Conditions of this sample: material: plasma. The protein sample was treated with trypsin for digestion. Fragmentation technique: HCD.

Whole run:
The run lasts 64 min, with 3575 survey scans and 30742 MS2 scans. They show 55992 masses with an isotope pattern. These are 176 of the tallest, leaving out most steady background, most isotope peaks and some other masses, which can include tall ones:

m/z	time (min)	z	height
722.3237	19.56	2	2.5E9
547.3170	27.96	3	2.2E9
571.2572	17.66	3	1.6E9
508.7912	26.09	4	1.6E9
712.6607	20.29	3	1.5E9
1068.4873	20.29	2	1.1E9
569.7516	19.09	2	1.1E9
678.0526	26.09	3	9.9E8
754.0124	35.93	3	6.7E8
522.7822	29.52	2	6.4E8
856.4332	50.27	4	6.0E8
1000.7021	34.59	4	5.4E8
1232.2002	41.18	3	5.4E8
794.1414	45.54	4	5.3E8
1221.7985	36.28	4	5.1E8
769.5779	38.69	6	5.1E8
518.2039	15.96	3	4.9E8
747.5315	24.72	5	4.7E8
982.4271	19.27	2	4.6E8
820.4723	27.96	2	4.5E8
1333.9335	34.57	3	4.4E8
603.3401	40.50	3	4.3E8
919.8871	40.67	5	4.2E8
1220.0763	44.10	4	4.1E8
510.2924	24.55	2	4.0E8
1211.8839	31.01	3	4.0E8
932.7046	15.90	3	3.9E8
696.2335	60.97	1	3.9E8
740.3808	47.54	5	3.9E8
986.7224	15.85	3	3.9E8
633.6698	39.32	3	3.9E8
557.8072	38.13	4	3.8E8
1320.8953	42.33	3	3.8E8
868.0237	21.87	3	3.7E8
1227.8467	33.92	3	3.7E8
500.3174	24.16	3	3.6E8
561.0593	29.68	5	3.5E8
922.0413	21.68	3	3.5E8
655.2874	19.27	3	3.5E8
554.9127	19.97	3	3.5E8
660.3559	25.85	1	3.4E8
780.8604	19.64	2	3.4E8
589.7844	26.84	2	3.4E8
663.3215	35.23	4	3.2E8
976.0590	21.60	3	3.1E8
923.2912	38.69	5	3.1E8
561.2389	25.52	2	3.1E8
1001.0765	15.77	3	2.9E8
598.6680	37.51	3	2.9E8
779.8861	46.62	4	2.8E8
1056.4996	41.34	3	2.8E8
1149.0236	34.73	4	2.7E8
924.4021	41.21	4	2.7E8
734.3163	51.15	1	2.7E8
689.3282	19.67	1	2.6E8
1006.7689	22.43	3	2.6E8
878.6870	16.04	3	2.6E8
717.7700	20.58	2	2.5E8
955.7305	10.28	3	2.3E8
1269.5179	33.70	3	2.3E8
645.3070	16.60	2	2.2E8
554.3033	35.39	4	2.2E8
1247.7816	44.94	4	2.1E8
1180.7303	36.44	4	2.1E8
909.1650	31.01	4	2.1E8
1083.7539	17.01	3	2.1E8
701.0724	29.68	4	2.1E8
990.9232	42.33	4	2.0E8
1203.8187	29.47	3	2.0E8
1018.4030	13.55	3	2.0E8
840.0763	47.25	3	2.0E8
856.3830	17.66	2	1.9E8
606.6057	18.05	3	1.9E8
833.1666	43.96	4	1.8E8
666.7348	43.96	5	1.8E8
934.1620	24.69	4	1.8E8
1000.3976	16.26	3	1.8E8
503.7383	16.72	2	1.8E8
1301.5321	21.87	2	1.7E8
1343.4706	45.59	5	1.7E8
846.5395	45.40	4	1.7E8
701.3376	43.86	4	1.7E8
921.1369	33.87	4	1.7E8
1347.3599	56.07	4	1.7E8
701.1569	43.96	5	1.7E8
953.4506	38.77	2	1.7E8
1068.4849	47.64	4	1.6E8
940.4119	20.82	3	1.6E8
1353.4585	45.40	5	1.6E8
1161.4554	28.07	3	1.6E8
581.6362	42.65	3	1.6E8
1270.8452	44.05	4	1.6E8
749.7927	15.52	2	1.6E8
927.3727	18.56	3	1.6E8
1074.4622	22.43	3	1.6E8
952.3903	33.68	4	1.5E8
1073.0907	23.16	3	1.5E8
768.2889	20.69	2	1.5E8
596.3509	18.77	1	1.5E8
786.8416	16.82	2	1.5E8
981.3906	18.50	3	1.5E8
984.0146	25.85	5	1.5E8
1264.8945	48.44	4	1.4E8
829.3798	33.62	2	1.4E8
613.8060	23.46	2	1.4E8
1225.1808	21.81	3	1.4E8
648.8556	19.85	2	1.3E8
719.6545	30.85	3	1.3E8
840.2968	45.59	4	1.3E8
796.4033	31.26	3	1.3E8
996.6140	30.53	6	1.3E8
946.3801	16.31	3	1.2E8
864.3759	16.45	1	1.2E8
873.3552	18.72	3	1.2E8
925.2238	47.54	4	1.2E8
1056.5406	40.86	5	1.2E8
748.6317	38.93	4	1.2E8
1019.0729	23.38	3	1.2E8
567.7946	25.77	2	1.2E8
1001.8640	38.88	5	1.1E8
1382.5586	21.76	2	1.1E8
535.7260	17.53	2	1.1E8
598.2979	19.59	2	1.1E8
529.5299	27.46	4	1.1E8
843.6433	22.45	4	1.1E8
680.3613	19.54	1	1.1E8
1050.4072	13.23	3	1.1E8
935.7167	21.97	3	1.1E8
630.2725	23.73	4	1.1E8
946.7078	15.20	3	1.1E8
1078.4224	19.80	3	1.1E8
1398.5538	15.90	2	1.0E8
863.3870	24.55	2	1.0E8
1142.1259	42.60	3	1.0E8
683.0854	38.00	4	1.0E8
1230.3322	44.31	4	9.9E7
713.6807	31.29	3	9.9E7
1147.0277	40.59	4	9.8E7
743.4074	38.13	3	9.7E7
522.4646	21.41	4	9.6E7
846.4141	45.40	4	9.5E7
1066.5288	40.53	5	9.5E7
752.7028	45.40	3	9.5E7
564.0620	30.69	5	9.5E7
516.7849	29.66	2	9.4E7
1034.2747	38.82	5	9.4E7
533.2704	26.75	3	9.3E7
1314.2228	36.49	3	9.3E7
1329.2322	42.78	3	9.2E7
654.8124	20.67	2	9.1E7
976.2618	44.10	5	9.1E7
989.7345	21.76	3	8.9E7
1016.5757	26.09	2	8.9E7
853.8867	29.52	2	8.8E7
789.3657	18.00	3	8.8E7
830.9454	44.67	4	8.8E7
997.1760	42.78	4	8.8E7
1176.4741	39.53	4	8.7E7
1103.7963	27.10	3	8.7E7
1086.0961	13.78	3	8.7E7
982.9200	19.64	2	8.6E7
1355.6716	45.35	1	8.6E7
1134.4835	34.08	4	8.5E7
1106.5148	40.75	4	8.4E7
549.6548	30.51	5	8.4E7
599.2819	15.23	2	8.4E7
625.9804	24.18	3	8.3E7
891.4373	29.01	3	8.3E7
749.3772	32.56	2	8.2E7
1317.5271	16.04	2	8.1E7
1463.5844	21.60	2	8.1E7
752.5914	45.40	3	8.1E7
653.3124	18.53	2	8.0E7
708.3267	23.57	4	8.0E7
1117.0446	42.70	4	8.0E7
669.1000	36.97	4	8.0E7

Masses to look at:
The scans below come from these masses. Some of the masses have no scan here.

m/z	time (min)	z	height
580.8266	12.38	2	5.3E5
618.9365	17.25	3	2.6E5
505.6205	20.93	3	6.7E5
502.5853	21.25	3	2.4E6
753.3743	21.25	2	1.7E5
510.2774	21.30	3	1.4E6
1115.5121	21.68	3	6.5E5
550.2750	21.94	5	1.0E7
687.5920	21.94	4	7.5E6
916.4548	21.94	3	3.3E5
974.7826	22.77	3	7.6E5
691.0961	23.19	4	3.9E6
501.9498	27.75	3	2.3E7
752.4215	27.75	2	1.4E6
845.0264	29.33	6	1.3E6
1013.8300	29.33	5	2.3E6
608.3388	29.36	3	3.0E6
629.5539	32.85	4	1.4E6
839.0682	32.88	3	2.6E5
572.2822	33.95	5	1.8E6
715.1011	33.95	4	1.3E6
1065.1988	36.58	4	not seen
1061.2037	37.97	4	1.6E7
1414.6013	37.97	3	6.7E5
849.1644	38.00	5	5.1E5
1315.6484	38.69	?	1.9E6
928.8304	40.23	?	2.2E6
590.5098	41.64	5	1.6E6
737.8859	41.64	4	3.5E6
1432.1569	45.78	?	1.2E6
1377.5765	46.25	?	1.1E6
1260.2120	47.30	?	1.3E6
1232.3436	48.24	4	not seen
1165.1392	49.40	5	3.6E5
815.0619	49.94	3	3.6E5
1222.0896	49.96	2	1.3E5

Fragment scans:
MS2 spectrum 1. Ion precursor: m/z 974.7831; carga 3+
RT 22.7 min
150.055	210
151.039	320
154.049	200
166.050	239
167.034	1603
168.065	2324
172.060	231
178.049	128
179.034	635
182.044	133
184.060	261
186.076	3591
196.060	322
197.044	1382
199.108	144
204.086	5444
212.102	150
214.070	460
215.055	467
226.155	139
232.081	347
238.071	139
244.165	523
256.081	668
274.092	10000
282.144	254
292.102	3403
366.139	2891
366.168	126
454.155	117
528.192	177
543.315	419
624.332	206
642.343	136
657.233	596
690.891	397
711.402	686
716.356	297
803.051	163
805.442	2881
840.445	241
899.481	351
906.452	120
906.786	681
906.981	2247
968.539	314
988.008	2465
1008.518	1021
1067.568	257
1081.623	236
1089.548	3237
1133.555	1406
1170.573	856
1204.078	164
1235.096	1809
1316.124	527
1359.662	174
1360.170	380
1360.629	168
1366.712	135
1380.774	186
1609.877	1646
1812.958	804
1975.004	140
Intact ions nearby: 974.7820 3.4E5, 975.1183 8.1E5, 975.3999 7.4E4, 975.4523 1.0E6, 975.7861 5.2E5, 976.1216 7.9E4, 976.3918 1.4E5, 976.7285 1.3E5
Labelled peaks:
- HexNAc-2H2O, 168.07
- HexNAc-H2O, 186.08
- internal-PT, 199.11
- HexNAc, 204.09
- b3-H2O, 212.10
- y2-H2O, 226.16
- y2, 244.17
- NeuAc-H2O, 274.09
- NeuAc, 292.10
- HexHexNAc, 366.14
- Hex2HexNAc, 528.19
- y5, 543.32
- b7-H2O, 624.33
- b7, 642.34
- HexHexNAcNeuAc, 657.23
- y13²⁺, 690.89
- y7, 711.40
- Y0²⁺, 805.44
- y8, 840.45
- b9, 899.48
- Y1²⁺, 906.98
- y9, 968.54
- b11, 1067.57
- y10, 1081.62
- b14, 1366.71
- y13, 1380.77
- Y0, 1609.88
- Y1, 1812.96
Likeliest peptide: GTAPTTLKEPAPTTPK with O-linked sugar of composition HexNAc2Hex2NeuAc2 (+1312.455 Da) (unlocalised)
Probability: 90%

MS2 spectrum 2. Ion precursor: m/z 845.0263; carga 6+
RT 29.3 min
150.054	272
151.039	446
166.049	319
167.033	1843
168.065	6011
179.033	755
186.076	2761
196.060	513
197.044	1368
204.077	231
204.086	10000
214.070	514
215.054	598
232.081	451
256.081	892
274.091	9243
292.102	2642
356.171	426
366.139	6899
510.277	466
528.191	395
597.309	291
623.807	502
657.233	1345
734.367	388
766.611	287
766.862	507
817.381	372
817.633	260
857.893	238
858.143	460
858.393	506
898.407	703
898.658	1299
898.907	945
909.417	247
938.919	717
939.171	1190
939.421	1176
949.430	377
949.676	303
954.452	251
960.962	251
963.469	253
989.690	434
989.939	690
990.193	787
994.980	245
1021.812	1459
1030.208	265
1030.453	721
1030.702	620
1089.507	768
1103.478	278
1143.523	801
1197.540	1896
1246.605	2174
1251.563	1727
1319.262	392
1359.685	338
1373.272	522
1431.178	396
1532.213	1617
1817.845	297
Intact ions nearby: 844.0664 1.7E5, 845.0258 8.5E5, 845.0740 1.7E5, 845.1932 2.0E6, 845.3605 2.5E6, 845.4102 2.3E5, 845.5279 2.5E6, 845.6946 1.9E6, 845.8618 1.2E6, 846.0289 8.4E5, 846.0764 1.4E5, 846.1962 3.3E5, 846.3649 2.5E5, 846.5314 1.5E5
Labelled peaks:
- HexNAc-2H2O, 168.07
- HexNAc-H2O, 186.08
- HexNAc, 204.09
- NeuAc-H2O, 274.09
- NeuAc, 292.10
- b3, 356.17
- HexHexNAc, 366.14
- y4, 510.28
- Hex2HexNAc, 528.19
- y5, 597.31
- y10²⁺, 623.81
- HexHexNAcNeuAc, 657.23
- y6, 734.37
- Y1⁴⁺, 766.61
- Y1⁴⁺ 13C, 766.86
- Y2⁴⁺, 817.38
- Y2⁴⁺ 13C, 817.63
- Y3⁴⁺, 857.89
- Y3⁴⁺ 13C, 858.14
- Y3⁴⁺ 13C2, 858.39
- Y4⁴⁺, 898.41
- Y4⁴⁺ 13C, 898.66
- Y4⁴⁺ 13C2, 898.91
- Y5⁴⁺, 938.92
- Y5⁴⁺ 13C, 939.17
- Y5⁴⁺ 13C2, 939.42
- b16²⁺, 949.43
- y8, 963.47
- Y1³⁺, 1021.81
- Y2³⁺, 1089.51
- Y3³⁺, 1143.52
- Y4³⁺, 1197.54
- y10, 1246.61
- Y5³⁺, 1251.56
- y11, 1359.69
- Y1²⁺, 1532.21
Likeliest peptide: AFHYN(HexNAc4Hex5NeuAc2)VSSHGC(cam)QLLPWTQHSPHTR
Probability: 90%

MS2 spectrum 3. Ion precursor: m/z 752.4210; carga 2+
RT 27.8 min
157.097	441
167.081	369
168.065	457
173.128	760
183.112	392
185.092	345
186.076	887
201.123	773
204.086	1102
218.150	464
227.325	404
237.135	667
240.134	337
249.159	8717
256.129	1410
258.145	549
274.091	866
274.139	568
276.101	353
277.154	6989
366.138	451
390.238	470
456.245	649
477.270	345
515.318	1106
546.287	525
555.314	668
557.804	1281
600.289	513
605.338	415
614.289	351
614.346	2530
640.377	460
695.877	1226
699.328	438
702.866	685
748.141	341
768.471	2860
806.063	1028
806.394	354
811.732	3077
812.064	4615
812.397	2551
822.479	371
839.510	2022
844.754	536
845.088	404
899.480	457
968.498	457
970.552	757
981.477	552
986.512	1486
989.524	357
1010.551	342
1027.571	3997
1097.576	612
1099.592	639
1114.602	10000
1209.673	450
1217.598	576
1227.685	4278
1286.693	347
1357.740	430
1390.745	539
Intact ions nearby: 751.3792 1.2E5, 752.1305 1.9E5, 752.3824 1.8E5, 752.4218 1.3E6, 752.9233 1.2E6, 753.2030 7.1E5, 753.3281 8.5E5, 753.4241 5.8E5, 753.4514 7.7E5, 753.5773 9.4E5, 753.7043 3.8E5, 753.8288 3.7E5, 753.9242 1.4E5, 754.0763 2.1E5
Labelled peaks:
- internal-PS-CO, 157.10
- internal-PS-H2O, 167.08
- internal-PS, 185.09
- y2-NH3, 201.12
- y2, 218.15
- internal-ISG-H2O, 240.13
- a2, 249.16
- internal-ISG, 258.15
- internal-SGM, 276.10
- b2, 277.15
- b3, 390.24
- b4, 477.27
- y5, 515.32
- y11²⁺, 557.80
- y12-H2O²⁺, 605.34
- y12²⁺, 614.35
- y13²⁺, 695.88
- y7, 768.47
- y8-NH3, 822.48
- y8, 839.51
- y9, 970.55
- b9, 989.52
- y10-NH3, 1010.55
- y10, 1027.57
- y11-NH3, 1097.58
- y11, 1114.60
- y12-H2O, 1209.67
- y12, 1227.69
- b12, 1286.69
- b13, 1357.74
- y13, 1390.75
Likeliest peptide: IYISGMAPRPSLAK
Probability: 99%

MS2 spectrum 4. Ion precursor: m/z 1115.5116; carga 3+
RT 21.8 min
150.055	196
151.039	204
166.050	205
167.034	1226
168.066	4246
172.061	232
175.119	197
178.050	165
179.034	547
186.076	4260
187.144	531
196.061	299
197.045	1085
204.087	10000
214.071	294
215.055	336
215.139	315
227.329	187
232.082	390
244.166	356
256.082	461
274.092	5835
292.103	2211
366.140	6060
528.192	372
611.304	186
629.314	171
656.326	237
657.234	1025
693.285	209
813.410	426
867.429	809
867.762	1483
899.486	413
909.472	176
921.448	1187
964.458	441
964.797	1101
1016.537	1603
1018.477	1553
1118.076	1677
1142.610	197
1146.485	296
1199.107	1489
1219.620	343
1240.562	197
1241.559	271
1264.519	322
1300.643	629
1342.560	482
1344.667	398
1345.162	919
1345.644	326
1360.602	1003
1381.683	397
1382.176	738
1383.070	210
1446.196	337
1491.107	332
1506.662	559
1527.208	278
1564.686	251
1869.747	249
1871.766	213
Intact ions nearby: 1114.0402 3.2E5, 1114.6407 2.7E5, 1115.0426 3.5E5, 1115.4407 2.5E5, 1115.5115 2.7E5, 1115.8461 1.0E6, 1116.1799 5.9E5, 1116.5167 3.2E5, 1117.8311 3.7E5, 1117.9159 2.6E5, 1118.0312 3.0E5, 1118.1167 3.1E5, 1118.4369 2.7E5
Labelled peaks: none made
Likeliest peptide: unassigned

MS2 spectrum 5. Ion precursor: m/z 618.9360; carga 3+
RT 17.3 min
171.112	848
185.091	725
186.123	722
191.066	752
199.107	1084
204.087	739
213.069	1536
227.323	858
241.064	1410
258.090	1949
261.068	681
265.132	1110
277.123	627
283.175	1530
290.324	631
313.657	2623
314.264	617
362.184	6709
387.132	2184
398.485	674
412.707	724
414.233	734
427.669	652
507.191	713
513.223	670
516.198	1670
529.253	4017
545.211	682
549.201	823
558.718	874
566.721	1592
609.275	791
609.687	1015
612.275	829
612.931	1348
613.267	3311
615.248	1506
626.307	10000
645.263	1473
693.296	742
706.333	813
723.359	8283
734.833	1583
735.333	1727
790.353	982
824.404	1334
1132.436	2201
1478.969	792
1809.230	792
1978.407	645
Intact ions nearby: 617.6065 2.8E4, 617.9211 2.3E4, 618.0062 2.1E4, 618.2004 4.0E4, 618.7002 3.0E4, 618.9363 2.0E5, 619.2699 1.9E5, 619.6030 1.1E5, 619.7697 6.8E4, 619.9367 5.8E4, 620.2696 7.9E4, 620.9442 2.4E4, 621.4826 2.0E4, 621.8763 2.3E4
Labelled peaks:
- internal-TP-CO, 171.11
- internal-TP, 199.11
- b2, 258.09
- y4²⁺, 265.13
- internal-PK(cam), 283.18
- y5²⁺, 313.66
- y6²⁺, 362.18
- b3, 387.13
- y7²⁺, 412.71
- b8-H2O²⁺, 507.19
- b8²⁺, 516.20
- y4, 529.25
- b9²⁺, 566.72
- y5-NH3, 609.28
- precursor-H2O³⁺, 612.93
- b10²⁺, 615.25
- y5, 626.31
- internal-PK(cam)SC(cam)D, 645.26
- y6-NH3, 706.33
- y6, 723.36
- y12²⁺, 734.83
- y12²⁺ 13C, 735.33
- y13-H2O²⁺, 790.35
- y7, 824.40
- b9, 1132.44
Likeliest peptide: C(cam)PEPK(cam)SC(cam)DTPPPC(cam)PR
Probability: 35%
Lower-ranked matches: C(cam)PEPKSC(cam)D(cam)TPPPC(cam)PR 35%; another sequence or form 30%

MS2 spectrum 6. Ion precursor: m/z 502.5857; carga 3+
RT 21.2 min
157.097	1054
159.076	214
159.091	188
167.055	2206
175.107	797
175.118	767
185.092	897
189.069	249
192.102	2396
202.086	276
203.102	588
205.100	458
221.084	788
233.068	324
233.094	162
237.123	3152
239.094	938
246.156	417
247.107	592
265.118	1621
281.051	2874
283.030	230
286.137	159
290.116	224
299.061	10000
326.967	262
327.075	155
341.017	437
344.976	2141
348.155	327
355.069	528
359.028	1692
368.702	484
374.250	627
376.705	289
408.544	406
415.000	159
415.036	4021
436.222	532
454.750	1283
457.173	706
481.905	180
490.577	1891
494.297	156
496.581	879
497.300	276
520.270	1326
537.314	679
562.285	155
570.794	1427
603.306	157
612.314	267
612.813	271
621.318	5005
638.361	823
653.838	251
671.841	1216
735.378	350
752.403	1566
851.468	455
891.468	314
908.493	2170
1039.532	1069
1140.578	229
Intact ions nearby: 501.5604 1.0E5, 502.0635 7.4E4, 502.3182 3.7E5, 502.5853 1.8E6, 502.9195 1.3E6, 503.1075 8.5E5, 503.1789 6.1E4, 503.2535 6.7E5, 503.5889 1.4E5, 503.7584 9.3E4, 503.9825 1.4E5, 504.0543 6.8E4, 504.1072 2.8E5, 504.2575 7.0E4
Labelled peaks:
- internal-GV, 157.10
- internal-TT-CO, 175.11
- y1, 175.12
- internal-TT-H2O, 185.09
- internal-MG, 189.07
- internal-TT, 203.10
- internal-TM-CO, 205.10
- internal-TM, 233.09
- a2, 237.12
- y2, 246.16
- b2-H2O, 247.11
- b2, 265.12
- internal-TMG, 290.12
- b3-H2O, 348.16
- y3, 374.25
- y6²⁺, 376.71
- y8²⁺, 454.75
- precursor-H2O³⁺, 496.58
- y9²⁺, 520.27
- y4, 537.31
- y10-NH3²⁺, 562.29
- y10²⁺, 570.79
- y11-H2O²⁺, 612.31
- y11-H2O²⁺ 13C, 612.81
- y11²⁺, 621.32
- y5, 638.36
- y12²⁺, 671.84
- y6-NH3, 735.38
- y6, 752.40
- y7, 851.47
- y8-NH3, 891.47
- y8, 908.49
- y9, 1039.53
- y10, 1140.58
Likeliest peptide: YTTTMGVNTYKAR
Probability: 99%

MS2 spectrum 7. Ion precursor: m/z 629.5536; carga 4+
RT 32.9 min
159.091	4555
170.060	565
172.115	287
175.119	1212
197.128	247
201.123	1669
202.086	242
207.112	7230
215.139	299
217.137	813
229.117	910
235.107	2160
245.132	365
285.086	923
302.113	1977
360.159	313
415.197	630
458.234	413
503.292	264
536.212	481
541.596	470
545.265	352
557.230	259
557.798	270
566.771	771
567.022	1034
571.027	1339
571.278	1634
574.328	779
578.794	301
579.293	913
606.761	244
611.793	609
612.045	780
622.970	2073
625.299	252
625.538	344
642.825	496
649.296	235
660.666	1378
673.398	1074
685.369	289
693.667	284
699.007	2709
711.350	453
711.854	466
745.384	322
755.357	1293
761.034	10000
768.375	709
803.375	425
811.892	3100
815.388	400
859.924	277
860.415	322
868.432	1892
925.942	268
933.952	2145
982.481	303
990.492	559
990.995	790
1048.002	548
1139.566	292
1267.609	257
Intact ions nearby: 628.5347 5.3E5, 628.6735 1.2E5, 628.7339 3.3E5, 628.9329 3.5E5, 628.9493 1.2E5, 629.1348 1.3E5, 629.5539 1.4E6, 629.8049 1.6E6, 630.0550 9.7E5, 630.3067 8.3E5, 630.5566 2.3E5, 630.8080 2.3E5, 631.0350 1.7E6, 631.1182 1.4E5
Labelled peaks:
- Imm-W, 159.09
- y1, 175.12
- internal-IS, 201.12
- a2, 207.11
- internal-IM-CO, 217.14
- internal-DI, 229.12
- b2, 235.11
- internal-IM, 245.13
- internal-WD, 302.11
- internal-DIM, 360.16
- internal-WDI, 415.20
- b4, 536.21
- y13³⁺, 541.60
- y18⁴⁺, 571.03
- y18⁴⁺ 13C, 571.28
- y9²⁺, 578.79
- y14³⁺, 579.29
- y19⁴⁺, 611.79
- y19⁴⁺ 13C, 612.05
- y15³⁺, 622.97
- precursor-NH3⁴⁺, 625.30
- y10²⁺, 642.83
- b5, 649.30
- y16³⁺, 660.67
- y5, 685.37
- y17³⁺, 699.01
- y11²⁺, 711.35
- y11²⁺ 13C, 711.85
- y18³⁺, 761.03
- y12²⁺, 768.38
- y13-NH3²⁺, 803.38
- y13²⁺, 811.89
- y19³⁺, 815.39
- y14-NH3²⁺, 859.92
- y14²⁺, 868.43
- y15²⁺, 933.95
- y16²⁺, 990.49
- y16²⁺ 13C, 991.00
- y17²⁺, 1048.00
- y9-NH3, 1139.57
- y10-NH3, 1267.61
Likeliest peptide: AYWDIMISNHQNSNRYLYAR
Probability: 99%

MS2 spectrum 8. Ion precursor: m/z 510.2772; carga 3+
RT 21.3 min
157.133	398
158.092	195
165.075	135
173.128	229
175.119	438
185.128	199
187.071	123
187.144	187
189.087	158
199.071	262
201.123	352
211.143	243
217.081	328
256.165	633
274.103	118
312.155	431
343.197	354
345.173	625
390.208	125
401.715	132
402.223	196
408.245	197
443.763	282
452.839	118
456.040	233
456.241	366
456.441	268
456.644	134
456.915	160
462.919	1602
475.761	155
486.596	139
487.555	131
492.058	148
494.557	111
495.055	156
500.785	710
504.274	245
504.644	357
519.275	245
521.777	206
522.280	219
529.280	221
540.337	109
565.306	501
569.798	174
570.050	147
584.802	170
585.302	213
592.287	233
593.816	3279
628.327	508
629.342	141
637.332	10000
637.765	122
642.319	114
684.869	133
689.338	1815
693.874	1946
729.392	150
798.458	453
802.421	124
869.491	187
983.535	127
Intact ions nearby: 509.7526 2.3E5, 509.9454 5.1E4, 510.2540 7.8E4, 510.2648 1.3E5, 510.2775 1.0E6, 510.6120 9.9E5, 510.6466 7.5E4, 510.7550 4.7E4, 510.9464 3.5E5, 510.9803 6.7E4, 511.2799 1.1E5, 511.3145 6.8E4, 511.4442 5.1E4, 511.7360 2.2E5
Labelled peaks:
- internal-AI-CO, 157.13
- y1-NH3, 158.09
- internal-IS-CO, 173.13
- y1, 175.12
- internal-AI, 185.13
- internal-GE, 187.07
- internal-IS, 201.12
- b3, 256.17
- internal-SGE, 274.10
- b4, 343.20
- y4, 390.21
- y8²⁺, 408.25
- y9²⁺, 443.76
- y14³⁺, 462.92
- y15³⁺, 486.60
- y10²⁺, 500.79
- precursor-H2O³⁺, 504.27
- y5-NH3, 529.28
- y11²⁺, 565.31
- y12-NH3²⁺, 585.30
- y12²⁺, 593.82
- y13-H2O²⁺, 628.33
- y13²⁺, 637.33
- y14-H2O²⁺, 684.87
- y14²⁺, 693.87
- y15²⁺, 729.39
- y8-NH3, 798.46
- y9-NH3, 869.49
Likeliest peptide: AAISGENAGLVRASGR
Probability: 99%

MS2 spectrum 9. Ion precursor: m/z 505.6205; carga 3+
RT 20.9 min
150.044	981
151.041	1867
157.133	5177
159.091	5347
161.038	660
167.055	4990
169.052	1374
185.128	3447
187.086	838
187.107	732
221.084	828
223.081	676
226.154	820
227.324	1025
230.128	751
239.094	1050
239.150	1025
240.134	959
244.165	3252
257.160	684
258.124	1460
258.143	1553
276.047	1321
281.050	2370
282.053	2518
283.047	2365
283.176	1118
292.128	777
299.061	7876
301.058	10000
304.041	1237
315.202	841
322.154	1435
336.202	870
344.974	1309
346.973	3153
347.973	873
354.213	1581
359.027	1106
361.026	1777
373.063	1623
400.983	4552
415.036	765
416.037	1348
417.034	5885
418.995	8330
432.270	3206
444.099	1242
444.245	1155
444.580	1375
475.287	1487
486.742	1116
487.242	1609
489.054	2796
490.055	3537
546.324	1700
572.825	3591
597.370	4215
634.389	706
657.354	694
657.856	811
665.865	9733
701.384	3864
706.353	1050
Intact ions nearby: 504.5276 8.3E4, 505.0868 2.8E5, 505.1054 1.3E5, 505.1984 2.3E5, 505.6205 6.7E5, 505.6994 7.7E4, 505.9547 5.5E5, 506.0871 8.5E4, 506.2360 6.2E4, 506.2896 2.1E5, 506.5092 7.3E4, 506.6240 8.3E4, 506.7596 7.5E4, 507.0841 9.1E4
Labelled peaks:
- a2, 157.13
- Imm-W, 159.09
- b2, 185.13
- y2-H2O, 226.15
- y2, 244.17
- internal-GKA, 257.16
- internal-KPG, 283.18
- y3, 315.20
- internal-QKP, 354.21
- y11³⁺, 444.25
- y11³⁺ 13C, 444.58
- y10²⁺, 572.83
- y6, 597.37
- y11-NH3²⁺, 657.35
- y11-NH3²⁺ 13C, 657.86
- y11²⁺, 665.87
- y12²⁺, 701.38
Likeliest peptide: LAWYQQKPGKAPK
Probability: 99%

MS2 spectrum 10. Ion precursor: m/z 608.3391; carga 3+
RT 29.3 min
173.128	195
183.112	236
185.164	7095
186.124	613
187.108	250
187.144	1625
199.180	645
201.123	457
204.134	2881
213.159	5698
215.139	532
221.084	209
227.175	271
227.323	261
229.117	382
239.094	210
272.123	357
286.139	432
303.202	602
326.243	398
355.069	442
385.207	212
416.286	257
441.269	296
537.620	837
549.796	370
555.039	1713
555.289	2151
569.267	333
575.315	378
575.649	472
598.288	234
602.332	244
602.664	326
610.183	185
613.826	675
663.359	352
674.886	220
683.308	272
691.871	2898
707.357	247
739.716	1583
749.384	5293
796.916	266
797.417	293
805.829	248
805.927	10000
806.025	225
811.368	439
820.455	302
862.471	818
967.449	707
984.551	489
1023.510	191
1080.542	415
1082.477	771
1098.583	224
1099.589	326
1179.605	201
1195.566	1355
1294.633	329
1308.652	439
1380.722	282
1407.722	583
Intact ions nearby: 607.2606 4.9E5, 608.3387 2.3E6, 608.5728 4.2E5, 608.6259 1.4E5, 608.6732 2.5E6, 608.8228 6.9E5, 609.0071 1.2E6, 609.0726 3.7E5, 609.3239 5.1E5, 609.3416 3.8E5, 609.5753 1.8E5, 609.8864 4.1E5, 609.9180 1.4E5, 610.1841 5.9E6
Labelled peaks:
- a2, 185.16
- y2-H2O, 186.12
- y2-NH3, 187.11
- internal-LL-CO, 199.18
- internal-LD-CO, 201.12
- y2, 204.13
- b2, 213.16
- internal-LL, 227.18
- internal-LD, 229.12
- internal-DGV, 272.12
- internal-LDG, 286.14
- y3, 303.20
- b3, 326.24
- internal-LDGV, 385.21
- y4, 416.29
- b4, 441.27
- y15³⁺, 537.62
- y10²⁺, 549.80
- internal-PRAED, 569.27
- y16³⁺, 575.32
- y16³⁺ 13C, 575.65
- precursor-H2O³⁺, 602.33
- precursor-NH3³⁺, 602.66
- y11²⁺, 613.83
- y12²⁺, 663.36
- y13²⁺, 691.87
- y14²⁺, 749.38
- y15-H2O²⁺, 796.92
- y15-NH3²⁺, 797.42
- y15²⁺, 805.93
- y16²⁺, 862.47
- y9, 984.55
- y10, 1098.58
- b13, 1407.72
Likeliest peptide: VLLDGVQNPRAEDLVGK
Probability: 99%

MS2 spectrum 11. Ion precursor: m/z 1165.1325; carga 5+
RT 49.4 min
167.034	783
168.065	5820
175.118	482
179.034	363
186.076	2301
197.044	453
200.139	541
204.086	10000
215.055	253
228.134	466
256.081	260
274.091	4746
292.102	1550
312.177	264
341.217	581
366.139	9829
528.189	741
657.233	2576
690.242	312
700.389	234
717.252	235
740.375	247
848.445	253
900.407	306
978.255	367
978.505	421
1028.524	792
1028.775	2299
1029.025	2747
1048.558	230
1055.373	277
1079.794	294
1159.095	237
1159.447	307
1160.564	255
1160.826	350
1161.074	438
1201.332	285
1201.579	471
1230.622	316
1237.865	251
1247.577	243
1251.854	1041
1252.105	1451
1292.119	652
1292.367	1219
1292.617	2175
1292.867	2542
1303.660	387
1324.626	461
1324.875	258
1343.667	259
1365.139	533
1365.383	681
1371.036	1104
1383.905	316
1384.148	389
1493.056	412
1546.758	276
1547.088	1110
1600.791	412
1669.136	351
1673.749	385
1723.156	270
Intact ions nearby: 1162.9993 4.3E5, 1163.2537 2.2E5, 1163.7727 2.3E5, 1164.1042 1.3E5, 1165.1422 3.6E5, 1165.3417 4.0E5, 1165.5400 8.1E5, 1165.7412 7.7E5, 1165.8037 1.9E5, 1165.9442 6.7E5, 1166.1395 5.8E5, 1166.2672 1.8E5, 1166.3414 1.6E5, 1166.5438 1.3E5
Labelled peaks: none made
Likeliest peptide: no reliable match

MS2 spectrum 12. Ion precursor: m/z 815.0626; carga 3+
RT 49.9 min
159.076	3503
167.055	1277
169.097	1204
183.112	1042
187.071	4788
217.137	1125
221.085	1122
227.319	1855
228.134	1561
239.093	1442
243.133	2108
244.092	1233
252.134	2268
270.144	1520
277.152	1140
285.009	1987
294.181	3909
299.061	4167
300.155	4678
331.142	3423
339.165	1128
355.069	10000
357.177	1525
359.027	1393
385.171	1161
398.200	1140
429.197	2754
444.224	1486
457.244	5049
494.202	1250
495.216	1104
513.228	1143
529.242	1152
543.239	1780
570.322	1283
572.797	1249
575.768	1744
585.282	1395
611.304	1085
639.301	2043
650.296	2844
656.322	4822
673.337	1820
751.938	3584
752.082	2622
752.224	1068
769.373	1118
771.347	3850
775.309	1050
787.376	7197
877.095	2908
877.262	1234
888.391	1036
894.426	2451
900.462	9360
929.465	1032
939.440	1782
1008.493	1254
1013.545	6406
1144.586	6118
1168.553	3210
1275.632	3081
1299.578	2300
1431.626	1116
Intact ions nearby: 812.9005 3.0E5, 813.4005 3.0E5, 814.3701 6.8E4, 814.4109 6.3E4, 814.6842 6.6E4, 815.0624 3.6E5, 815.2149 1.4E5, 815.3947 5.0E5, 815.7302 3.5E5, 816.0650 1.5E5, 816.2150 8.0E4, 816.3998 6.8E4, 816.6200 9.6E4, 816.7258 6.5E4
Labelled peaks:
- a2, 159.08
- internal-PA, 169.10
- b2, 187.07
- internal-NI, 228.13
- internal-LE, 243.13
- internal-EN, 244.09
- internal-PAT-H2O, 252.13
- internal-PAT, 270.14
- y2-NH3, 277.15
- y2, 294.18
- b3, 300.16
- internal-LNC, 331.14
- internal-LEN-H2O, 339.17
- internal-LEN, 357.18
- internal-DPAT, 385.17
- internal-PATQ, 398.20
- b4, 429.20
- internal-ILNC, 444.22
- y3, 457.24
- internal-NCIY, 494.20
- internal-PATQM, 529.24
- b5, 543.24
- y4, 570.32
- y9²⁺, 572.80
- b6-NH3, 639.30
- b6, 656.32
- y5, 673.34
- b7, 771.35
- y6, 787.38
- y15²⁺, 894.43
- y7, 900.46
- b9, 939.44
- y8, 1013.55
- y9, 1144.59
- b11, 1168.55
- y10, 1275.63
- b12, 1299.58
Likeliest peptide: DALENIDPATQMMILNCIYFK
Probability: 99%

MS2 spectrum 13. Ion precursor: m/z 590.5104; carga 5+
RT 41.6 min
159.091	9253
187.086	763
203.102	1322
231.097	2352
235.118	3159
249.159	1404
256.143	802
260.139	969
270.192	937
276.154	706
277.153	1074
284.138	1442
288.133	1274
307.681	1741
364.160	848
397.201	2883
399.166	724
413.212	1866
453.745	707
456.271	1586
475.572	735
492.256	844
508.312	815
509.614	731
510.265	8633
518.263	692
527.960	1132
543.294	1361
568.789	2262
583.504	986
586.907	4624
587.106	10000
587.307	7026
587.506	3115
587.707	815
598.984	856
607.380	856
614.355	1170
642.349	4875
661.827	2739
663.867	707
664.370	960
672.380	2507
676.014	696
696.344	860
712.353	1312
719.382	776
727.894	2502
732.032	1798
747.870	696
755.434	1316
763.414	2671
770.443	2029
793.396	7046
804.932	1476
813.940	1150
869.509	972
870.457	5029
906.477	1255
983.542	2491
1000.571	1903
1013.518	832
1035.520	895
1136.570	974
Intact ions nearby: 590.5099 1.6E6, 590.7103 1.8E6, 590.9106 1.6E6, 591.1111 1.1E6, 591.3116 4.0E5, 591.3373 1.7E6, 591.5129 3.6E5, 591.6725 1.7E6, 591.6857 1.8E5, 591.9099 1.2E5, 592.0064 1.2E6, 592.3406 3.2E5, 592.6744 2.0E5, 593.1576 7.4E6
Labelled peaks:
- Imm-W, 159.09
- internal-TE-CO, 203.10
- internal-TE, 231.10
- internal-PH, 235.12
- internal-PW-CO, 256.14
- internal-TW-CO, 260.14
- b2, 270.19
- y2, 276.15
- internal-PW, 284.14
- internal-TW, 288.13
- internal-PHE, 364.16
- y6²⁺, 397.20
- y3, 413.21
- y7²⁺, 453.75
- b3, 456.27
- y4-H2O, 492.26
- y4, 510.27
- y8²⁺, 518.26
- y9²⁺, 568.79
- precursor-H2O⁵⁺, 586.91
- precursor-NH3⁵⁺, 587.11
- precursor-NH3⁵⁺ 13C, 587.31
- precursor-NH3⁵⁺ 13C2, 587.51
- precursor-NH3⁵⁺ 13C3, 587.71
- a4, 614.36
- b4, 642.35
- y10²⁺, 661.83
- b11²⁺, 663.87
- b11²⁺ 13C, 664.37
- y5, 696.34
- y11²⁺, 712.35
- b18³⁺, 719.38
- b12²⁺, 727.89
- y19³⁺, 732.03
- y12²⁺, 747.87
- b5, 755.43
- b13²⁺, 763.41
- y6, 793.40
- b14-H2O²⁺, 804.93
- b14²⁺, 813.94
- b6, 870.46
- y7, 906.48
- b7, 983.54
- b17-NH3²⁺, 1013.52
- y8, 1035.52
- y9, 1136.57
Likeliest peptide: RLWWLDLKSGAQATWTELPWPHEK
Probability: 99%

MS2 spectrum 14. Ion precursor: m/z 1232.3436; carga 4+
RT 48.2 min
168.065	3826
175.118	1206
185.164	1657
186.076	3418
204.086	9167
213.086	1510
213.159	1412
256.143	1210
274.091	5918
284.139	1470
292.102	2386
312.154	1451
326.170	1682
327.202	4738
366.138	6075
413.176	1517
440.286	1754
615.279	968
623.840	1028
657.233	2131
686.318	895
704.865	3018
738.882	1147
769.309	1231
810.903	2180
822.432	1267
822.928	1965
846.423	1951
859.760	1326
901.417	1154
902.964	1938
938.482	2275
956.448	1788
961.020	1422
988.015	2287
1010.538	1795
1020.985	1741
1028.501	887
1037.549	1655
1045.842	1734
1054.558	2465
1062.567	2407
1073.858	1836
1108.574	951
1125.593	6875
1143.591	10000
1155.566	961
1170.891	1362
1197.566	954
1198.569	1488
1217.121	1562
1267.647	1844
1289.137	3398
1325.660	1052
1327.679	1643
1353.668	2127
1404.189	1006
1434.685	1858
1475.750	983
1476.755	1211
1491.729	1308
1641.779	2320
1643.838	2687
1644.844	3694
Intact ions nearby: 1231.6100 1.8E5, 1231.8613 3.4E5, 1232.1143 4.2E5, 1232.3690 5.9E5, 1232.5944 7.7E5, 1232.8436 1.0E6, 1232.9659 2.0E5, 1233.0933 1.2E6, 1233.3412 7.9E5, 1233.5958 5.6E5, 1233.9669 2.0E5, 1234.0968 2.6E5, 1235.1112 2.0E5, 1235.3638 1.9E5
Labelled peaks: none made
Likeliest peptide: none found

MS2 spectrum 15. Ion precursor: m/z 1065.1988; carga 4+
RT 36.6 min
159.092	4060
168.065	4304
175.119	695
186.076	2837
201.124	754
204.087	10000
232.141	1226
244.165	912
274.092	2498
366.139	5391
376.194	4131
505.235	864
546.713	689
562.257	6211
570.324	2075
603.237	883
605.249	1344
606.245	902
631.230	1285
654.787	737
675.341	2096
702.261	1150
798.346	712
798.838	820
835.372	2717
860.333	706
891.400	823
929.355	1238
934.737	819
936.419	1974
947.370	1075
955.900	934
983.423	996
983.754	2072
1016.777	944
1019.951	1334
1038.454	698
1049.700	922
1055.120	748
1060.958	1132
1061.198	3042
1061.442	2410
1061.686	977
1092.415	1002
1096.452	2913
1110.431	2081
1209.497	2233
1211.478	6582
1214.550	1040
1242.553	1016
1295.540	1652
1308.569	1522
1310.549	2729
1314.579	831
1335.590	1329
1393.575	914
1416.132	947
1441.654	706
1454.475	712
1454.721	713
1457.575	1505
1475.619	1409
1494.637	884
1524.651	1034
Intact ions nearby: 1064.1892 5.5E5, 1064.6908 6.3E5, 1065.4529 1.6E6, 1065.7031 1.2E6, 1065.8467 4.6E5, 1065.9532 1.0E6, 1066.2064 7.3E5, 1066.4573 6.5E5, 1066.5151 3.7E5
Labelled peaks:
- Imm-W, 159.09
- y1, 175.12
- y2, 232.14
- y4, 376.19
- y5, 505.24
- b10-H2O²⁺, 546.71
- y6, 562.26
- a5, 603.24
- b11²⁺, 605.25
- y11²⁺, 606.25
- b5, 631.23
- b12²⁺, 654.79
- y7, 675.34
- b6, 702.26
- b15²⁺, 798.35
- y8, 835.37
- b8, 860.33
- b9-H2O, 929.36
- y9, 936.42
- b9, 947.37
- b17²⁺, 955.90
- b25³⁺, 983.42
- b25³⁺ 13C, 983.75
- b18²⁺, 1019.95
- precursor-NH3⁴⁺, 1060.96
- b10-H2O, 1092.42
- y10, 1096.45
- b10, 1110.43
- b11, 1209.50
- y11, 1211.48
- b22²⁺, 1242.55
- b12, 1308.57
- y12, 1310.55
- b23²⁺, 1335.59
- y13-CH4SO, 1393.58
- y13, 1457.58
- y25²⁺, 1475.62
- b14, 1494.64
Likeliest peptide: C(cam)FDHAAGTSYVVGETWEKPYQGWMM(ox)VDC(cam)TC(cam)LGEGSGR
Probability: 80%
Lower-ranked matches: C(cam)FDHAAGTSYVVGETWEKPYQGWM(ox)MVDC(cam)TC(cam)LGEGSGR 20%

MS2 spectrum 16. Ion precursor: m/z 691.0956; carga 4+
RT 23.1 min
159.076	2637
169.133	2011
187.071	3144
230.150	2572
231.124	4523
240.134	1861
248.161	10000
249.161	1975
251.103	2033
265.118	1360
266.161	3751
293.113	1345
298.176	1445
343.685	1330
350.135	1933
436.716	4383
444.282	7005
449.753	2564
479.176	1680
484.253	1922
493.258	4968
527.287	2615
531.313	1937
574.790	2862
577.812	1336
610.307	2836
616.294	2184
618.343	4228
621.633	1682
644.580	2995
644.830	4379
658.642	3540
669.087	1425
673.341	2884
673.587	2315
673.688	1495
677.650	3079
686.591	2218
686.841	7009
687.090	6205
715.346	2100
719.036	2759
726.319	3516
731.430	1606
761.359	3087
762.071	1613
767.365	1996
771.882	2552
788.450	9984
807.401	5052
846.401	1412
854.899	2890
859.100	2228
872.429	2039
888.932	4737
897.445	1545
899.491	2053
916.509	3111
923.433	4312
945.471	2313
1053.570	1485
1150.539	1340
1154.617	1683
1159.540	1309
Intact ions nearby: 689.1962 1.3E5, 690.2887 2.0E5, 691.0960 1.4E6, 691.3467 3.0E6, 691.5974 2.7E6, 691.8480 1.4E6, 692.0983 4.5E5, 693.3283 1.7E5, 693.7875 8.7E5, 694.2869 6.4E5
Labelled peaks: none made
Likeliest peptide: unidentified

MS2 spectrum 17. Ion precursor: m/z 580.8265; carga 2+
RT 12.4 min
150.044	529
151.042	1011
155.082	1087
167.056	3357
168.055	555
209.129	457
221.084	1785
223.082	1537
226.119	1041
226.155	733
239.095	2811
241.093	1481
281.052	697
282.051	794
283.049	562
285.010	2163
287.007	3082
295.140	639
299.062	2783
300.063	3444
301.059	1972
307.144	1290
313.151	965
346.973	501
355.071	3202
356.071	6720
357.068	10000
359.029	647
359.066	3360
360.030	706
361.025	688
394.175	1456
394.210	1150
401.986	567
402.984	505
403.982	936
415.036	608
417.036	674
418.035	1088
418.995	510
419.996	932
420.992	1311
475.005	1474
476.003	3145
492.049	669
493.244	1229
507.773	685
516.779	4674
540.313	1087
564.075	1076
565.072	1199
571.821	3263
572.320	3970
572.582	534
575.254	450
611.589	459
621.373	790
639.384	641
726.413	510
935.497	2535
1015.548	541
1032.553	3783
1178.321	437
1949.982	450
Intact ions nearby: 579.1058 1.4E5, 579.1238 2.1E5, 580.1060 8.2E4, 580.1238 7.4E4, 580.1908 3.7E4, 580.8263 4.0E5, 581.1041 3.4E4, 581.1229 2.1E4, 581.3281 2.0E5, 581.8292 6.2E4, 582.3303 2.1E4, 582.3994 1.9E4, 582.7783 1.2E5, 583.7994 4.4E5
Labelled peaks:
- b2-NH3, 209.13
- internal-PGA, 226.12
- b2, 226.16
- y2, 307.14
- internal-PGAS, 313.15
- y3, 394.18
- y4, 493.24
- b10²⁺, 507.77
- y10²⁺, 516.78
- b6, 540.31
- precursor-H2O²⁺, 571.82
- precursor-H2O²⁺ 13C, 572.32
- y9, 935.50
- y10, 1032.55
Likeliest peptide: KPGASVKVSC(cam)K
Probability: 99%

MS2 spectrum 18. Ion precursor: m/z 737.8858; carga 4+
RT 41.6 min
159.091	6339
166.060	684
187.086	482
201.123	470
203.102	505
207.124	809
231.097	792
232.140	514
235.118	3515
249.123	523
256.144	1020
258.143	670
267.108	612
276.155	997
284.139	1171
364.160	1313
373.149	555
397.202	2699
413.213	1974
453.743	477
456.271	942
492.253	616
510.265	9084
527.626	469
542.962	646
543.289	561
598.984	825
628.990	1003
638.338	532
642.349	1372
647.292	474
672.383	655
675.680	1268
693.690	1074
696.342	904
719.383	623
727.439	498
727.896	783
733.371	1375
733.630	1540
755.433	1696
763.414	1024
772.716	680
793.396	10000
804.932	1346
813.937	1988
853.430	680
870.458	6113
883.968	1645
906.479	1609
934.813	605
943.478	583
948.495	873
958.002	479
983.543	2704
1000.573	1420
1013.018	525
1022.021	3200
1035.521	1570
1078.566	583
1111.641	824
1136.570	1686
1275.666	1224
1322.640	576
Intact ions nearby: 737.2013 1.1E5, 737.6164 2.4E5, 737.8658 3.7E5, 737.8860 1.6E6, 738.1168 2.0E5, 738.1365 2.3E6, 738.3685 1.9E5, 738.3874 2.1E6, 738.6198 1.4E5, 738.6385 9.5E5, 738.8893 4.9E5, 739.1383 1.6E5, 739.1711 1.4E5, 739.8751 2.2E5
Same neutral mass as scan 13, at another charge and at about the same time. Shared peaks include scan 13's y4, y5, y6, y6²⁺, y7, y7²⁺, y8 and y9.
Labelled peaks:
- Imm-W, 159.09
- internal-TE-CO, 203.10
- internal-PH-CO, 207.12
- internal-TE, 231.10
- internal-PH, 235.12
- internal-PW-CO, 256.14
- y2-H2O, 258.14
- internal-HE, 267.11
- y2, 276.16
- internal-PW, 284.14
- internal-PHE, 364.16
- y6²⁺, 397.20
- y3, 413.21
- y7²⁺, 453.74
- b3, 456.27
- y4-H2O, 492.25
- y4, 510.27
- b14³⁺, 542.96
- b4, 642.35
- internal-PWPHE, 647.29
- y18³⁺, 693.69
- y5, 696.34
- b18³⁺, 719.38
- a5, 727.44
- b12²⁺, 727.90
- precursor-NH3⁴⁺, 733.63
- b5, 755.43
- b13²⁺, 763.41
- y6, 793.40
- b14-H2O²⁺, 804.93
- b14²⁺, 813.94
- b6-NH3, 853.43
- b6, 870.46
- y7, 906.48
- b23³⁺, 934.81
- b16-H2O²⁺, 948.50
- b7, 983.54
- b17-H2O²⁺, 1013.02
- b17²⁺, 1022.02
- y8, 1035.52
- b18²⁺, 1078.57
- b8, 1111.64
- y9, 1136.57
- y10, 1322.64
Likeliest peptide: RLWWLDLKSGAQATWTELPWPHEK
Probability: 99%

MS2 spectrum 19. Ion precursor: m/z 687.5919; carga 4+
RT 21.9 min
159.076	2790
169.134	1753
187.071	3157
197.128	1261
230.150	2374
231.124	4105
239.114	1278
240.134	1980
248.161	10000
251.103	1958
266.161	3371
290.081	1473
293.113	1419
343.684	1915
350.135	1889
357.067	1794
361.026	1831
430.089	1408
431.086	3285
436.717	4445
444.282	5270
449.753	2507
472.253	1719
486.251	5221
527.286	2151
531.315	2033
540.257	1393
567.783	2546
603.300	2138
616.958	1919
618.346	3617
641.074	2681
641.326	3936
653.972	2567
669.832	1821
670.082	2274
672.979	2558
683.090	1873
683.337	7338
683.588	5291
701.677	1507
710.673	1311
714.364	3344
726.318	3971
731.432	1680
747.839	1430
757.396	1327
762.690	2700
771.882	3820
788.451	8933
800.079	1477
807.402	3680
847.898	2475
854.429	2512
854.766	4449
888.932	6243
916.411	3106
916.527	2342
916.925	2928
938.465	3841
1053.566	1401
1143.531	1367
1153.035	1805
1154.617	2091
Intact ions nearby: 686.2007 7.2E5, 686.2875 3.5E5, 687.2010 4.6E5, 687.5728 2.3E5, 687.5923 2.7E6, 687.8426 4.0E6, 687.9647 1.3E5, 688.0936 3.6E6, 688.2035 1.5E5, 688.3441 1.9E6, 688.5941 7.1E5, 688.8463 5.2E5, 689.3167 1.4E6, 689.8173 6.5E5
Labelled peaks:
- a2, 159.08
- internal-PV-CO, 169.13
- b2, 187.07
- internal-PV, 197.13
- y2-H2O, 230.15
- internal-TH, 239.11
- y2, 248.16
- y5²⁺, 266.16
- internal-C(cam)E, 290.08
- internal-YE, 293.11
- b3, 350.14
- b7²⁺, 436.72
- y4, 444.28
- y9-H2O²⁺, 449.75
- b8²⁺, 486.25
- y10²⁺, 527.29
- y5, 531.32
- b9²⁺, 567.78
- b10²⁺, 603.30
- y6, 618.35
- y22⁴⁺, 641.07
- y22⁴⁺ 13C, 641.33
- b16³⁺, 653.97
- y23⁴⁺, 669.83
- y23⁴⁺ 13C, 670.08
- b17³⁺, 672.98
- precursor-H2O⁴⁺, 683.09
- precursor-NH3⁴⁺, 683.34
- precursor-NH3⁴⁺ 13C, 683.59
- b18³⁺, 710.67
- y19³⁺, 714.36
- b6-H2O, 726.32
- y7, 731.43
- b12²⁺, 747.84
- y14²⁺, 771.88
- y8, 788.45
- y21³⁺, 800.08
- y15²⁺, 807.40
- b14²⁺, 847.90
- y22³⁺, 854.43
- y22³⁺ 13C, 854.77
- y16²⁺, 888.93
- y17²⁺, 938.47
- y10, 1053.57
- b20-H2O²⁺, 1143.53
- y11, 1154.62
Likeliest peptide: ADYEKHKVYAC(cam)EVTHQGLSSPVTK
Probability: 99%

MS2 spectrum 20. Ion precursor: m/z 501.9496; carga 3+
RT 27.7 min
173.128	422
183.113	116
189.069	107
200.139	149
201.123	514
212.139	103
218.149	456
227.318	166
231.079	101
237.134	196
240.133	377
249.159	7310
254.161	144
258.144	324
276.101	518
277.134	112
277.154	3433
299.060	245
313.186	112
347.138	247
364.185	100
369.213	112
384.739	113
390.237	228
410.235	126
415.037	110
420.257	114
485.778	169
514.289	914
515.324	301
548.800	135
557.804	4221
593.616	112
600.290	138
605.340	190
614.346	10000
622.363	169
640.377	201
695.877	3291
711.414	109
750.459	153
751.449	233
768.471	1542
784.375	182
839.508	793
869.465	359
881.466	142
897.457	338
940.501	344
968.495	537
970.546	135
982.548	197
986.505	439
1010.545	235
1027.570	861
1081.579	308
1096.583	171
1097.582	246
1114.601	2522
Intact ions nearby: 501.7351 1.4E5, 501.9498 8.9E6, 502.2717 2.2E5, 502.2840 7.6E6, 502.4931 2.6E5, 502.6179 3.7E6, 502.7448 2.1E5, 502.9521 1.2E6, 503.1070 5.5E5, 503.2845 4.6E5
The same neutral mass as scan 3, at another charge and at about the same time. Shared peaks include scan 3's y7, y8, y9, y10, y11, y11²⁺, y12²⁺ and y13²⁺.
Labelled peaks:
- internal-GM, 189.07
- y2-H2O, 200.14
- y2-NH3, 201.12
- y2, 218.15
- internal-ISG-H2O, 240.13
- a2, 249.16
- internal-PR, 254.16
- internal-ISG, 258.14
- internal-SGM, 276.10
- b2, 277.15
- internal-SGMA, 347.14
- internal-YIS, 364.19
- internal-PSLA, 369.21
- y7²⁺, 384.74
- b3, 390.24
- y8²⁺, 420.26
- y9²⁺, 485.78
- y10²⁺, 514.29
- y11-H2O²⁺, 548.80
- y11²⁺, 557.80
- y12-H2O²⁺, 605.34
- y12²⁺, 614.35
- internal-PRPSLA, 622.36
- y13²⁺, 695.88
- y7-H2O, 750.46
- y7-NH3, 751.45
- y7, 768.47
- y8, 839.51
- y9, 970.55
- y10-NH3, 1010.55
- y10, 1027.57
- y11-H2O, 1096.58
- y11-NH3, 1097.58
- y11, 1114.60
Likeliest peptide: IYISGMAPRPSLAK
Probability: 99%

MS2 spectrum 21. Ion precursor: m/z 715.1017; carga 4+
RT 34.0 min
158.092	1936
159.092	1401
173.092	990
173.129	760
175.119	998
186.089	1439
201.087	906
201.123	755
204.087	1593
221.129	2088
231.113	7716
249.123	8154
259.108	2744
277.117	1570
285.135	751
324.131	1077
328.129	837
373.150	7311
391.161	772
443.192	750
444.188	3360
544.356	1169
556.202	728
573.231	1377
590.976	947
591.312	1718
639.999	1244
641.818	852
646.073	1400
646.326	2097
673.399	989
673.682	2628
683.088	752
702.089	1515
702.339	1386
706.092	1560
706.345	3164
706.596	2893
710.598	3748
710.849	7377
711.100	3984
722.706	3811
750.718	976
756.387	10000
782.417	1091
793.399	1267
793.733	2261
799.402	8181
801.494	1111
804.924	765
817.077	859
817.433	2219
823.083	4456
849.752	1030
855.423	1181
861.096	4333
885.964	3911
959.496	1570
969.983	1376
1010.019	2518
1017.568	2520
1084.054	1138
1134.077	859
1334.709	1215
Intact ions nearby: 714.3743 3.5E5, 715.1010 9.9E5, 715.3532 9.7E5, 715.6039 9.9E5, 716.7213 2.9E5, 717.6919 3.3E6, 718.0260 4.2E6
Labelled peaks:
- internal-NA-CO, 158.09
- internal-AE-CO, 173.09
- internal-LS-CO, 173.13
- internal-NA, 186.09
- internal-AE, 201.09
- internal-LS, 201.12
- a2, 249.12
- b2-H2O, 259.11
- b2, 277.12
- internal-FH, 285.14
- internal-HAD, 324.13
- b3-H2O, 373.15
- b3, 391.16
- b4-H2O, 444.19
- y4, 544.36
- b5-H2O, 573.23
- y15³⁺, 590.98
- y15³⁺ 13C, 591.31
- y16³⁺, 640.00
- y22⁴⁺, 646.07
- y22⁴⁺ 13C, 646.33
- y5, 673.40
- y17³⁺, 673.68
- precursor-H2O⁴⁺, 710.60
- precursor-NH3⁴⁺, 710.85
- precursor-NH3⁴⁺ 13C, 711.10
- y18³⁺, 722.71
- y19³⁺, 756.39
- y20³⁺, 799.40
- y6, 801.49
- y14²⁺, 817.43
- y21³⁺, 823.08
- y22³⁺, 861.10
- y15²⁺, 885.96
- y16²⁺, 959.50
- y17²⁺, 1010.02
- y8, 1017.57
- y19²⁺, 1134.08
- y11, 1334.71
Likeliest peptide: EFNAETFTFHADICTLSEKERQIK
Probability: 99%

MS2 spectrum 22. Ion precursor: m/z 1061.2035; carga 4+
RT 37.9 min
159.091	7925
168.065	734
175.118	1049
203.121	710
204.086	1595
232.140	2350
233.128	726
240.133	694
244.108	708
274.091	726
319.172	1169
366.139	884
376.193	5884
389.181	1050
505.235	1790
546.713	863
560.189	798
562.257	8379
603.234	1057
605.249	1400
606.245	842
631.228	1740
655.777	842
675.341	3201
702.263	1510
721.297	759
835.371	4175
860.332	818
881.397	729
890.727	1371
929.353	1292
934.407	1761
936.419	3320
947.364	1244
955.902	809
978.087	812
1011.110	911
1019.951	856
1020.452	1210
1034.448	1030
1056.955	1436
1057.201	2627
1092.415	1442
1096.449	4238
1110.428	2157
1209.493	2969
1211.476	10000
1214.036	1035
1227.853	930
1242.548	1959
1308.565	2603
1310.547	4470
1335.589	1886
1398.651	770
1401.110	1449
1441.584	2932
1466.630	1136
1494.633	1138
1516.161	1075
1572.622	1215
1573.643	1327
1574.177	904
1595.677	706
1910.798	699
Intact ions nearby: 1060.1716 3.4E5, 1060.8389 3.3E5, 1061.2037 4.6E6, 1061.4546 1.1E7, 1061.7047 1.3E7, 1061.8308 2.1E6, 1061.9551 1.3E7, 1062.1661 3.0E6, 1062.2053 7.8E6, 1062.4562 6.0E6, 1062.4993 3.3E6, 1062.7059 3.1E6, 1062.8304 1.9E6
Labelled peaks:
- Imm-W, 159.09
- y1, 175.12
- y2, 232.14
- internal-GW, 244.11
- y3, 319.17
- y4, 376.19
- internal-PYQ, 389.18
- y5, 505.24
- b10-H2O²⁺, 546.71
- b4, 560.19
- y6, 562.26
- a5, 603.23
- b11²⁺, 605.25
- y11²⁺, 606.25
- b5, 631.23
- y12²⁺, 655.78
- y7, 675.34
- b6, 702.26
- y13²⁺, 721.30
- y8, 835.37
- b8, 860.33
- b23³⁺, 890.73
- b9-H2O, 929.35
- b24³⁺, 934.41
- y9, 936.42
- b9, 947.36
- b17²⁺, 955.90
- b25³⁺, 978.09
- b26³⁺, 1011.11
- b18²⁺, 1019.95
- b18²⁺ 13C, 1020.45
- b10-H2O, 1092.42
- y10, 1096.45
- b10, 1110.43
- b11, 1209.49
- y11, 1211.48
- b21²⁺, 1214.04
- b22²⁺, 1242.55
- b12, 1308.57
- y12, 1310.55
- b23²⁺, 1335.59
- b24²⁺, 1401.11
- y13, 1441.58
- b25²⁺, 1466.63
- b14, 1494.63
- b26²⁺, 1516.16
- y14, 1572.62
- b15, 1595.68
- b17, 1910.80
Likeliest peptide: C(cam)FDHAAGTSYVVGETWEKPYQGWMMVDC(cam)TC(cam)LGEGSGR
Probability: 99%

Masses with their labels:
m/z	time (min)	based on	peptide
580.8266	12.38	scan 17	KPGASVKVSC(cam)K
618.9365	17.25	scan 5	C(cam)PEPK(cam)SC(cam)DTPPPC(cam)PR (only a guess)
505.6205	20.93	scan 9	LAWYQQKPGKAPK
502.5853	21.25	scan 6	YTTTMGVNTYKAR
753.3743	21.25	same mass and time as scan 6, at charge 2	YTTTMGVNTYKAR
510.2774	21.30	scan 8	AAISGENAGLVRASGR
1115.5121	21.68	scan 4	unknown
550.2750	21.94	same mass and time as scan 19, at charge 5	ADYEKHKVYAC(cam)EVTHQGLSSPVTK
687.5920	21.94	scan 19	ADYEKHKVYAC(cam)EVTHQGLSSPVTK
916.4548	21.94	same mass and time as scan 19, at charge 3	ADYEKHKVYAC(cam)EVTHQGLSSPVTK
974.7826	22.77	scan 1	GTAPTTLKEPAPTTPK, carrying O-linked sugar of composition HexNAc2Hex2NeuAc2 (+1312.455 Da) at an undetermined site
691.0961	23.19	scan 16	unknown
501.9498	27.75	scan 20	IYISGMAPRPSLAK
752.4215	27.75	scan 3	IYISGMAPRPSLAK
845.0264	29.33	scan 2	AFHYN(HexNAc4Hex5NeuAc2)VSSHGC(cam)QLLPWTQHSPHTR
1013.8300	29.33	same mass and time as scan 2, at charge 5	AFHYN(HexNAc4Hex5NeuAc2)VSSHGC(cam)QLLPWTQHSPHTR
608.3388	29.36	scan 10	VLLDGVQNPRAEDLVGK
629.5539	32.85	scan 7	AYWDIMISNHQNSNRYLYAR
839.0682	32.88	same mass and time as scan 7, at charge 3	AYWDIMISNHQNSNRYLYAR
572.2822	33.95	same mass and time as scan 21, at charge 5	EFNAETFTFHADICTLSEKERQIK
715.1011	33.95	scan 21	EFNAETFTFHADICTLSEKERQIK
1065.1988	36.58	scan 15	C(cam)FDHAAGTSYVVGETWEKPYQGWMM(ox)VDC(cam)TC(cam)LGEGSGR (site uncertain)
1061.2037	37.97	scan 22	C(cam)FDHAAGTSYVVGETWEKPYQGWMMVDC(cam)TC(cam)LGEGSGR
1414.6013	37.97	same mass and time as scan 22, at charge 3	C(cam)FDHAAGTSYVVGETWEKPYQGWMMVDC(cam)TC(cam)LGEGSGR
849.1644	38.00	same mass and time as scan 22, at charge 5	C(cam)FDHAAGTSYVVGETWEKPYQGWMMVDC(cam)TC(cam)LGEGSGR
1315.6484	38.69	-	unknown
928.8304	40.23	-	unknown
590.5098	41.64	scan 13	RLWWLDLKSGAQATWTELPWPHEK
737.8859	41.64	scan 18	RLWWLDLKSGAQATWTELPWPHEK
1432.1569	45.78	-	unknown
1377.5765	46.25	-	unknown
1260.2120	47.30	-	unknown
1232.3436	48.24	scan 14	unknown
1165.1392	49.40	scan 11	unknown
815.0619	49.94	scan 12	DALENIDPATQMMILNCIYFK
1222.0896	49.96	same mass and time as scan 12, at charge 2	DALENIDPATQMMILNCIYFK